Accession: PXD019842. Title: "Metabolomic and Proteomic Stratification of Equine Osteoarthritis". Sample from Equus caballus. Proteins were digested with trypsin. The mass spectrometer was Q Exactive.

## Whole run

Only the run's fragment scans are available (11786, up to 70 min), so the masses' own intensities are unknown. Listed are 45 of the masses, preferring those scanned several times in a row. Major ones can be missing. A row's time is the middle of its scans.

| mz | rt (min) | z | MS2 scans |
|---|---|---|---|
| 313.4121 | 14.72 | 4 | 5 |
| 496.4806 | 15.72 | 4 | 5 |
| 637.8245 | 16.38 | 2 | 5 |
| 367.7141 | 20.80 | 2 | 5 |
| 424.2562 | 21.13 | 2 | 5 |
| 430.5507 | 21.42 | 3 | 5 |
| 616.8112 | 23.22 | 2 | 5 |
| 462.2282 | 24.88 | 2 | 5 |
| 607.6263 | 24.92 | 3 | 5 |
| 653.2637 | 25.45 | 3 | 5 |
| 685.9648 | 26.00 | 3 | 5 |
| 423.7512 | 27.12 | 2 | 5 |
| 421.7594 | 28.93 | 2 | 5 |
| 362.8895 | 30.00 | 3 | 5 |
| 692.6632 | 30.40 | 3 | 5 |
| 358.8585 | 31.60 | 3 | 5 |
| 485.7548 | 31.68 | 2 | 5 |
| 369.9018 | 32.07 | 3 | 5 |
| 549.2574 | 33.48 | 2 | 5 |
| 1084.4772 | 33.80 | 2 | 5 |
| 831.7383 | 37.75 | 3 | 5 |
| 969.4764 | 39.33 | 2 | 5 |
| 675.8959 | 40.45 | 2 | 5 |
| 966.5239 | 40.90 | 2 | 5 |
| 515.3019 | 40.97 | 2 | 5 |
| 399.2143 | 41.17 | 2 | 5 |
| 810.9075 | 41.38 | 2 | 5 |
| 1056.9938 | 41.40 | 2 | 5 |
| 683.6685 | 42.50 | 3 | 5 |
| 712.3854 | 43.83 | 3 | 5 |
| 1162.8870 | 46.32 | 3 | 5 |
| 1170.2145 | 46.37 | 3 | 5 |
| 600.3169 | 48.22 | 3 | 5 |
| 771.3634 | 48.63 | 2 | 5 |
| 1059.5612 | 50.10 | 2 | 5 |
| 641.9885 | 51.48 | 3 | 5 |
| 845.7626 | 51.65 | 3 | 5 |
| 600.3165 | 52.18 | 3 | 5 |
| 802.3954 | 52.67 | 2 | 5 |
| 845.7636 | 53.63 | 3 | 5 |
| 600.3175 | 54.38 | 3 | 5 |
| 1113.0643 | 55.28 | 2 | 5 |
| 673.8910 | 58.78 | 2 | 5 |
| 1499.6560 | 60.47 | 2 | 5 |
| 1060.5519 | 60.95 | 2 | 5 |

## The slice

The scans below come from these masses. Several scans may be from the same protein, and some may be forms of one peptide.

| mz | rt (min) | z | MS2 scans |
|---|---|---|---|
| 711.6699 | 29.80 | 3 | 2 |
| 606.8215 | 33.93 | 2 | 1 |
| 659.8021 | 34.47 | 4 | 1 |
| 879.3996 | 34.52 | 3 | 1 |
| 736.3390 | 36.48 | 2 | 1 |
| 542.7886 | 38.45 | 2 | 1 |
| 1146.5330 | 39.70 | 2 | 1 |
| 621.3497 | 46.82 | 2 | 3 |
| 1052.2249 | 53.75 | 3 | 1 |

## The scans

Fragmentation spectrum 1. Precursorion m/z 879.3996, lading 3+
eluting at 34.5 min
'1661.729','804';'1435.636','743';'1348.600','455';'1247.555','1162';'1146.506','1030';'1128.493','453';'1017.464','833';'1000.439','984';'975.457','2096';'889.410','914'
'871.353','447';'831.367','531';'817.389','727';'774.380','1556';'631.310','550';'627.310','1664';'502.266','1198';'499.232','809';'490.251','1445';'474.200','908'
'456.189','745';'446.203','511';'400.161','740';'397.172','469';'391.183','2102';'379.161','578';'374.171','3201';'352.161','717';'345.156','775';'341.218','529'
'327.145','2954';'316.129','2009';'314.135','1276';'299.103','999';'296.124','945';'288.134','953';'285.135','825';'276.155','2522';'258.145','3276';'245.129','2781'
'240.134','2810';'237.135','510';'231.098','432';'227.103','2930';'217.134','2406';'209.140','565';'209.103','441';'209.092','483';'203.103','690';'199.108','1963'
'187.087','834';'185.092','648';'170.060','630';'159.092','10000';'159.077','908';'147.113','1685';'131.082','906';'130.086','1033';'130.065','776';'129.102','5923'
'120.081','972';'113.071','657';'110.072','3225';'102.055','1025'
Proposed sequence: GTWEKPFEPESTTEQDFHVDEK
Match probability: 0.99
Source protein: a variant or close relative of Serpin family A member 1 (SERPINA1, A0A5F5PRE7)
Fragment annotation:
159.092	imm W
129.102	y1-H2O
258.145	y2-H2O
110.072	imm H
374.171	int(PFE)
327.145	b3-H2O
227.103	int(EP)
245.129	int(PF)
276.155	y2
217.134	int(PF-CO)
391.183	y3
975.457	b8
316.129	int(WE)
199.108	int(EP-CO)
147.113	y1
627.310	y5
774.380	y6
490.251	y4
314.135	int(PES)
502.266	int(EKPF)
1247.555	y10
130.086	y1-NH3
1146.506	y9
102.055	imm E
1000.439	y8-NH3
120.081	imm F
288.134	int(TW)
296.124	int(PES-H2O)
889.410	y7
159.077	b2
474.200	b4
131.082	a2
187.087	y3-H2O 2+
1017.464	y8
285.135	int(FH)
499.232	int(DFHV)
1661.729	y14
345.156	b3
456.189	b4-H2O
1435.636	y12
400.161	int(DFH)
352.161	int(HVD)
203.103	int(TT)
185.092	int(TT-H2O)
209.140	int(HV-CO)
831.367	y14 2+
446.203	a4
237.135	int(HV)
209.092	int(EP-H2O)
1348.600	y11
1128.493	y9-H2O
231.098	int(TE)

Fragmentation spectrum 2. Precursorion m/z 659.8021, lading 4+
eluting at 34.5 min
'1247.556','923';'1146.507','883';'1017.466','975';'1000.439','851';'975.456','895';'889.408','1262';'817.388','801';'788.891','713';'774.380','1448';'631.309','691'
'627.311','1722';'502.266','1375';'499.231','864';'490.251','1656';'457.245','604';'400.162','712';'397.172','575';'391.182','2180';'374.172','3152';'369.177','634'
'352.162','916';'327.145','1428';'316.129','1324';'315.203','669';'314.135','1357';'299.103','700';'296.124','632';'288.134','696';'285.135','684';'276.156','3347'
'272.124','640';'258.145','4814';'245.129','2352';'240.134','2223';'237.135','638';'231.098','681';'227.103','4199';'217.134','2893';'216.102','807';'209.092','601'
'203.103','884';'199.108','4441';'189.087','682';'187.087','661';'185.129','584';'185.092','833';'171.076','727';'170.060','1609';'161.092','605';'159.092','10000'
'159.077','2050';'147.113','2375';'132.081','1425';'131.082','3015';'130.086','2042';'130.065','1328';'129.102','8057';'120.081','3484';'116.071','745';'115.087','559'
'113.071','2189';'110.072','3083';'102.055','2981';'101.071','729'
The same neutral mass as scan 1, in a different charge state and at about the same time. Shared peaks include that scan's y3, y4, y5, y6, y7, y8, y9 and y10.
Proposed sequence: GTWEKPFEPESTTEQDFHVDEK
Match probability: 0.99
Source protein: a variant or close relative of Serpin family A member 1 (SERPINA1, A0A5F5PRE7)
Fragment annotation:
159.092	imm W
129.102	y1-H2O
258.145	y2-H2O
199.108	int(EP-CO)
227.103	int(EP)
120.081	imm F
276.156	y2
374.172	int(PFE)
110.072	imm H
131.082	a2
102.055	imm E
217.134	int(PF-CO)
147.113	y1
245.129	int(PF)
391.182	y3
159.077	b2
130.086	y1-NH3
627.311	y5
490.251	y4
774.380	y6
327.145	b3-H2O
502.266	int(EKPF)
314.135	int(PES)
316.129	int(WE)
889.408	y7
1017.466	y8
1247.556	y10
352.162	int(HVD)
975.456	b8
203.103	int(TT)
1146.507	y9
499.231	int(DFHV)
1000.439	y8-NH3
185.092	int(TT-H2O)
101.071	imm Q
171.076	int(ST-H2O)
400.162	int(DFH)
288.134	int(TW)
285.135	int(FH)
189.087	int(ST)
231.098	int(TE)
187.087	y3-H2O 2+
237.135	int(HV)
296.124	int(PES-H2O)
161.092	int(ST-CO)
209.092	int(EP-H2O)

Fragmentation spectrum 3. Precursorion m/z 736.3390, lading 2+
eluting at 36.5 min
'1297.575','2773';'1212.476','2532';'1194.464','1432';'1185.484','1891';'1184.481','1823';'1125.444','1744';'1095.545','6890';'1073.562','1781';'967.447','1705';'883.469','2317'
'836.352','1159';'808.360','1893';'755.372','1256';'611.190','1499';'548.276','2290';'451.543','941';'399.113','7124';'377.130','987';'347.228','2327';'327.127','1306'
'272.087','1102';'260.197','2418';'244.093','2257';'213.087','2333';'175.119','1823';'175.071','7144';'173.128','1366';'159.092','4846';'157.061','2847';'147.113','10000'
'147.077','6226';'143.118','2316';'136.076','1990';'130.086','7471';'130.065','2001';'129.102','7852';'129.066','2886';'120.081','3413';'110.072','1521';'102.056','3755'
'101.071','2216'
Proposed sequence: SSSDPDLTWNSLK, carrying a sodium ion in place of a proton (+21.982 Da) at an undetermined site
Match probability: 0.90
Source protein: Serotransferrin (TF, P27425)
Fragment annotation:
147.113	y1
129.102	y1-H2O
130.086	y1-NH3
175.071	b2
399.113	b4
147.077	a2
159.092	imm W
157.061	b2-H2O
1212.476	b11
260.197	y2
213.087	int(PD)
347.228	y3
244.093	b3-H2O
1185.484	a11 isotope
1184.481	a11
1073.562	y9
1125.444	b10
611.190	b6
1194.464	b11-H2O

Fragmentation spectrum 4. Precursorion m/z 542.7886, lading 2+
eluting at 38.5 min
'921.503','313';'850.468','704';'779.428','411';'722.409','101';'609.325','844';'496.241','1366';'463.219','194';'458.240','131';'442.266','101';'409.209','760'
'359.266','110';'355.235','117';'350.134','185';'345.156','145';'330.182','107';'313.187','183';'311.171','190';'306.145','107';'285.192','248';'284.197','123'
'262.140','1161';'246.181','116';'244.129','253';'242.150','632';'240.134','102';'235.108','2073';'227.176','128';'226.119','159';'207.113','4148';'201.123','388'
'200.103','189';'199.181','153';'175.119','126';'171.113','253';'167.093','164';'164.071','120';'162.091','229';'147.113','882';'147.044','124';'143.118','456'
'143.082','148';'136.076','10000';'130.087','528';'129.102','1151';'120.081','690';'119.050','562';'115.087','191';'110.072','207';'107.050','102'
Proposed sequence: YAAGILSFDK
Match probability: 0.99
Source protein: Haptoglobin (LOC100067869, F6XWM5)
Fragment annotation:
136.076	imm Y
207.113	a2
235.108	b2
496.241	y4
262.140	y2
129.102	y1-H2O
147.113	y1
609.325	y5
409.209	y3
850.468	y8
120.081	imm F
242.150	int(AGI)
130.087	y1-NH3
143.118	int(GI-CO)
779.428	y7
201.123	int(LS)
921.503	y9
171.113	int(GI)
244.129	y2-H2O
463.219	int(LSFD)
115.087	int(AA-CO)
200.103	int(AAG)
350.134	int(SFD)
313.187	int(AAGI)
199.181	int(IL-CO)
143.082	int(AA)
345.156	b4-H2O
458.240	b5-H2O
227.176	int(IL)
284.197	int(GIL)
355.235	int(AGIL)
306.145	b3
722.409	y6

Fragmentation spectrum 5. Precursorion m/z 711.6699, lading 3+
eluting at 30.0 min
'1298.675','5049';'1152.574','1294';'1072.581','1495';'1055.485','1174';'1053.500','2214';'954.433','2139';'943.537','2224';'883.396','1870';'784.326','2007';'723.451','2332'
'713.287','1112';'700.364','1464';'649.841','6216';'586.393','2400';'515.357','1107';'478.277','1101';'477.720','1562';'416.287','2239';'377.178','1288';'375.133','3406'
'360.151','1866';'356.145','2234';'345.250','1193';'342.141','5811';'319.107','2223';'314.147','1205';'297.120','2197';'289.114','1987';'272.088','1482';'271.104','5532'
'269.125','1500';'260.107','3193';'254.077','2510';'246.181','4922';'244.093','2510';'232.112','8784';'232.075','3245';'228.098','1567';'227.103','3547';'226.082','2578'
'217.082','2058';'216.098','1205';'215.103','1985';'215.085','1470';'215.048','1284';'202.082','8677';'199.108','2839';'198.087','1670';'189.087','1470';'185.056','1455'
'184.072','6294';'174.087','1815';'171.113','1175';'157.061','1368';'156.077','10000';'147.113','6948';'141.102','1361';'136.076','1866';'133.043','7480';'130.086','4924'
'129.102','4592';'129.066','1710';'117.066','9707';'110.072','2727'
Proposed sequence: [Carbamidomethyl]-SGSAC[Carbamidomethyl]VDTPEEGYHAVAVVK
Match probability: 0.75
Not ruled out: anything else (prob. 0.25)
Source protein: Serotransferrin (TF, P27425), if the peptide is right
Fragment annotation:
117.066	a1
232.112	int(C[Carbamidomethyl]V-CO)
202.082	b2
133.043	imm C(cam)
147.113	y1
184.072	b2-H2O
649.841	y12 2+
342.141	b4-H2O
271.104	b3-H2O
1298.675	y12
130.086	y1-NH3
246.181	y2
129.102	y1-H2O
227.103	int(PE)
375.133	int(C[Carbamidomethyl]VD)
232.075	int(AC[Carbamidomethyl])
260.107	int(C[Carbamidomethyl]V)
199.108	int(TP)
110.072	imm H
586.393	y6
723.451	y7
416.287	y4
356.145	int(PEE)
943.537	y9
319.107	int(SAC[Carbamidomethyl])
217.082	int(DT)
289.114	b3
215.103	int(VD)
136.076	imm Y
360.151	b4
174.087	a2
198.087	int(GSA-H2O)
1072.581	y10
189.087	int(DT-CO)
700.364	y13 2+
216.098	int(GSA)
345.250	y3
171.113	int(AV)
713.287	int(PEEGYH)
515.357	y5

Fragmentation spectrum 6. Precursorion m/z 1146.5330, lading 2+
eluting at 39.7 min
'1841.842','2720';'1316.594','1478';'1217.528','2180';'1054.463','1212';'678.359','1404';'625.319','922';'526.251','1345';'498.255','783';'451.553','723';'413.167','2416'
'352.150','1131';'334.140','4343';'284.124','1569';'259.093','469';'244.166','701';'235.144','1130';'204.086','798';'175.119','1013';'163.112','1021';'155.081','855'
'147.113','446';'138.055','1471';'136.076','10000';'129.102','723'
Proposed sequence: TSYVPGEEIVYSC[Carbamidomethyl]Q[Deamidated]PGYVSR
Match probability: 0.90
Source protein: Beta-2-glycoprotein 1 (APOH, F6Z041)
Fragment annotation:
136.076	imm Y
334.140	b3-H2O
1841.842	y16
413.167	int(PGEE)
1217.528	y10
284.124	int(PGE)
1316.594	y11
678.359	y6
526.251	int(PGEEI)
1054.463	y9
352.150	b3
175.119	y1
625.319	int(PGEEIV)
155.081	int(PG)
259.093	int(EE)

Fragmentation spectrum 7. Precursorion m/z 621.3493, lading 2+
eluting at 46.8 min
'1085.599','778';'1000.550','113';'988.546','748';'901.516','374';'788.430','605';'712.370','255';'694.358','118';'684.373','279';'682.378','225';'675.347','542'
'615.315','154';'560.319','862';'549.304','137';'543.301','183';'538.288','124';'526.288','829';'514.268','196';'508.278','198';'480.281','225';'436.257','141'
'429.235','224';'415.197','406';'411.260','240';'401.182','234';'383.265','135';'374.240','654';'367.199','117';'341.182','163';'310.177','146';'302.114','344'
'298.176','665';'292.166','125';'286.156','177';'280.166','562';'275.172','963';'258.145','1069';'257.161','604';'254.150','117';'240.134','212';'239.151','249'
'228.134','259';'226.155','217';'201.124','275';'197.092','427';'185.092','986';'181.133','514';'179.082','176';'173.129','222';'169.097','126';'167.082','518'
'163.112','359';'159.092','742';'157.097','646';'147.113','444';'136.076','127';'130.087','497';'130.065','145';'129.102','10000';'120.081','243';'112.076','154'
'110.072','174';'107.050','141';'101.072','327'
Proposed sequence: [Carbamidomethyl]-VPSILDWVQK
Match probability: 0.90
Source protein: Haptoglobin (LOC100067869, F6XWM5)
Fragment annotation:
129.102	a1
258.145	y2-NH3
185.092	int(PS)
275.172	y2
560.319	y4
526.288	int(PSILD)
1085.599	y9
988.546	y8
159.092	imm W
298.176	int(PSI)
374.240	y3
157.097	b1
788.430	y6
257.161	y2-H2O
280.166	int(PSI-H2O)
675.347	y5
167.082	int(PS-H2O)
130.087	y1-NH3
147.113	y1
415.197	int(LDW)
901.516	y7
302.114	int(DW)
101.072	imm Q
201.124	int(SI)
228.134	int(VQ)
712.370	int(PSILDW)
411.260	int(PSIL)
401.182	int(DWV)
682.378	b6
429.235	int(SILD)
173.129	int(SI-CO)
226.155	a2
514.268	int(LDWV)
543.301	y9 2+
286.156	int(WV)
341.182	b3
436.257	b4-H2O
254.150	b2

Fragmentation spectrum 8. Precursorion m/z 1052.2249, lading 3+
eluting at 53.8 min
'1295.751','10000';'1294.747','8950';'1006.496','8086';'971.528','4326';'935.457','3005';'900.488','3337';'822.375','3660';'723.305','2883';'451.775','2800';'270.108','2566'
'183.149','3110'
Proposed sequence: DGQEHGVVLAPDGSTVAVQPLLAGLEAGLQGR
Match probability: 0.60
Not ruled out: anything else (prob. 0.40)
Source protein: Peptidoglycan recognition protein 2 (A0A3Q2HAH3), if the peptide is right
Fragment annotation:
1295.751	y13 isotope
1294.747	y13
1006.496	b10
971.528	y10
822.375	b8
900.488	y9
935.457	b9
723.305	b7
270.108	int(PDG)

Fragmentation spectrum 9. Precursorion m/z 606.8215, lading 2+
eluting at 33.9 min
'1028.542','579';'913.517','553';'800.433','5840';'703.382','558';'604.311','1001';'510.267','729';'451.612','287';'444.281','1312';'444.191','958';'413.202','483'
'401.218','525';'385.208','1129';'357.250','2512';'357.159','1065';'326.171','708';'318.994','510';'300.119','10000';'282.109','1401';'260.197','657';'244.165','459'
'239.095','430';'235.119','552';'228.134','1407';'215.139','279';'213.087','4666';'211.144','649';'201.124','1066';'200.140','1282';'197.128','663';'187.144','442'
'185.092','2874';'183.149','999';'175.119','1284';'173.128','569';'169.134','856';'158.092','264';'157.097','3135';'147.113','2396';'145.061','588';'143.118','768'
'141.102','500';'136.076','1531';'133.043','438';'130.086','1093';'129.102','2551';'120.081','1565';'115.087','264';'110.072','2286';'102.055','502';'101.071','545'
Proposed sequence: SPDLPVC[Carbamidomethyl]SPIK
Match probability: 0.99
Source protein: Beta-2-glycoprotein 1 (APOH, F6Z041)
Fragment annotation:
300.119	b3
800.433	y7
213.087	int(PD)
157.097	a2
185.092	b2
129.102	y1-H2O
357.250	y3
147.113	y1
282.109	b3-H2O
444.281	y4
385.208	a4
130.086	y1-NH3
357.159	int(PVC[Carbamidomethyl])
604.311	y5
183.149	int(LP-CO)
444.191	int(PVC[Carbamidomethyl]S)
169.134	int(PV-CO)
326.171	int(PDL)
197.128	int(PV)
260.197	y2
211.144	int(LP)
1028.542	y9
703.382	y6
913.517	y8
413.202	b4
133.043	imm C(cam)

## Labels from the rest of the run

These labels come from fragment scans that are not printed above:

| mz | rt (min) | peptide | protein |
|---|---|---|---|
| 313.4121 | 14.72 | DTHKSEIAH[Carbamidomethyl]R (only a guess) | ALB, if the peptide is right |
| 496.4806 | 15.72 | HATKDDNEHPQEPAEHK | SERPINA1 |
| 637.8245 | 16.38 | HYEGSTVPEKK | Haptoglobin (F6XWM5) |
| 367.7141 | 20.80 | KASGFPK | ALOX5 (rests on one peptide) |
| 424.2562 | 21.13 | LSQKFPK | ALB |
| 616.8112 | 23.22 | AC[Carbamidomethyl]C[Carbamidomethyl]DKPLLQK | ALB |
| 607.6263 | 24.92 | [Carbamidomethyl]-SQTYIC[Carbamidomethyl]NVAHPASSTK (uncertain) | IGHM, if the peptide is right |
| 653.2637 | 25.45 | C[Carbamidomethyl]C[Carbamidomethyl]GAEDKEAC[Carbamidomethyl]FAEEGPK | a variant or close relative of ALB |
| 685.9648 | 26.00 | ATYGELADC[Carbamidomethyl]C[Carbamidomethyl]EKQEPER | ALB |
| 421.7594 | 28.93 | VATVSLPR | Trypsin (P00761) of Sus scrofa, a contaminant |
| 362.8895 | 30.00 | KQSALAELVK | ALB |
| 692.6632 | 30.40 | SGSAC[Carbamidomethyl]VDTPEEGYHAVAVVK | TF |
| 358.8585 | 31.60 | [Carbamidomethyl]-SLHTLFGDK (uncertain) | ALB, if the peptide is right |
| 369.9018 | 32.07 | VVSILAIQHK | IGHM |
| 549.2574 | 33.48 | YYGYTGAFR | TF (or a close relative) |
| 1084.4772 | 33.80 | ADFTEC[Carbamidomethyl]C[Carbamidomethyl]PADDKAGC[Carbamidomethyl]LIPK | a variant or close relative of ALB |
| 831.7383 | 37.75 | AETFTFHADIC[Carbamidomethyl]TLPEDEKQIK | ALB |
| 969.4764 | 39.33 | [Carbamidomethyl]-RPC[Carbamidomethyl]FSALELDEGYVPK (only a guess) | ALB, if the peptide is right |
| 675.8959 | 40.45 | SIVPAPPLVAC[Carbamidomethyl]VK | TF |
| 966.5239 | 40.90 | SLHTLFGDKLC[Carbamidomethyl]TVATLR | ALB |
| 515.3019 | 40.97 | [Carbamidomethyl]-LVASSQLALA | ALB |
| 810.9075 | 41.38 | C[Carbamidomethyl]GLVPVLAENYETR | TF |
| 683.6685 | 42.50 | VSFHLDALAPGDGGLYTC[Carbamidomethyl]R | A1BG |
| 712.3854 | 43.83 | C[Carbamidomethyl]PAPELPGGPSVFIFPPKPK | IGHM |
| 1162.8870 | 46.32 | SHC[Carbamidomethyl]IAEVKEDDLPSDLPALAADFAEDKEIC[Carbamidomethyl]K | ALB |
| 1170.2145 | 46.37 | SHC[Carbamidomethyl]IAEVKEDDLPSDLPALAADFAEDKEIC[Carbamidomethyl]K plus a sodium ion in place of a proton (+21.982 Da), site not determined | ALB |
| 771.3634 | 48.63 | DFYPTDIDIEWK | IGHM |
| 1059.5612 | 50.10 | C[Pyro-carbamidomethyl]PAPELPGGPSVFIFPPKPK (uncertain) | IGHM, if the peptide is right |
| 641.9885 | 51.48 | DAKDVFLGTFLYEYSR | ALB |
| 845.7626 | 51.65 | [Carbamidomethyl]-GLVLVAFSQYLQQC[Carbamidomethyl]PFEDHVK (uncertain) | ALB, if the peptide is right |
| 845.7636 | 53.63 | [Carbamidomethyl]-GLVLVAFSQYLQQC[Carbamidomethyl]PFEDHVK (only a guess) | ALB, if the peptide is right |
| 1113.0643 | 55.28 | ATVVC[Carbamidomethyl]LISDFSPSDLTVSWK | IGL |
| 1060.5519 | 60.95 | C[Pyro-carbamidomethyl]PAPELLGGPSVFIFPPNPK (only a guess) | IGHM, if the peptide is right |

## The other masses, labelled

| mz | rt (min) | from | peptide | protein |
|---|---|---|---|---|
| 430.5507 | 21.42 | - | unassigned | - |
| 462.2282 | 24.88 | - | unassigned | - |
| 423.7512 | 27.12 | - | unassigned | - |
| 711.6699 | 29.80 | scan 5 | [Carbamidomethyl]-SGSAC[Carbamidomethyl]VDTPEEGYHAVAVVK (uncertain) | TF, if the peptide is right |
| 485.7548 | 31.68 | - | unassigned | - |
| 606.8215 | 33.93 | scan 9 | SPDLPVC[Carbamidomethyl]SPIK | APOH |
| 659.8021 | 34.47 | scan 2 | GTWEKPFEPESTTEQDFHVDEK | a variant or close relative of SERPINA1 |
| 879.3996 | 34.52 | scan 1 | GTWEKPFEPESTTEQDFHVDEK | a variant or close relative of SERPINA1 |
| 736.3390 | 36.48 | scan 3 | SSSDPDLTWNSLK plus a sodium ion in place of a proton (+21.982 Da), site not determined | TF |
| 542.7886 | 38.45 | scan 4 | YAAGILSFDK | Haptoglobin (F6XWM5) |
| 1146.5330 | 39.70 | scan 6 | TSYVPGEEIVYSC[Carbamidomethyl]Q[Deamidated]PGYVSR | APOH |
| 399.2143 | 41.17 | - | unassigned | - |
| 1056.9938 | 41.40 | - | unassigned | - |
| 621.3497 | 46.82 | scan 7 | [Carbamidomethyl]-VPSILDWVQK | Haptoglobin (F6XWM5) |
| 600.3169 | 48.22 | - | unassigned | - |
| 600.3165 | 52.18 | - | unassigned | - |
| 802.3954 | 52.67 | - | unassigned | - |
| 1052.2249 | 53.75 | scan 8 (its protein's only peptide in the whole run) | DGQEHGVVLAPDGSTVAVQPLLAGLEAGLQGR (uncertain) | Peptidoglycan recognition protein 2 (A0A3Q2HAH3), if the peptide is right (rests on one peptide) |
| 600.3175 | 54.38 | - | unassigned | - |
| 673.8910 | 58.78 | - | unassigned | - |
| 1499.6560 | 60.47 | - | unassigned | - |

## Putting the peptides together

- Scans 4 and 7: 2 peptides of Haptoglobin (LOC100067869, F6XWM5). These scans cover residues 330-339 and 352-361 of its 366 residues.
- Scans 6 and 9: 2 peptides of Beta-2-glycoprotein 1 (APOH, F6Z041). These scans cover residues 39-58 and 131-141 of its 345 residues.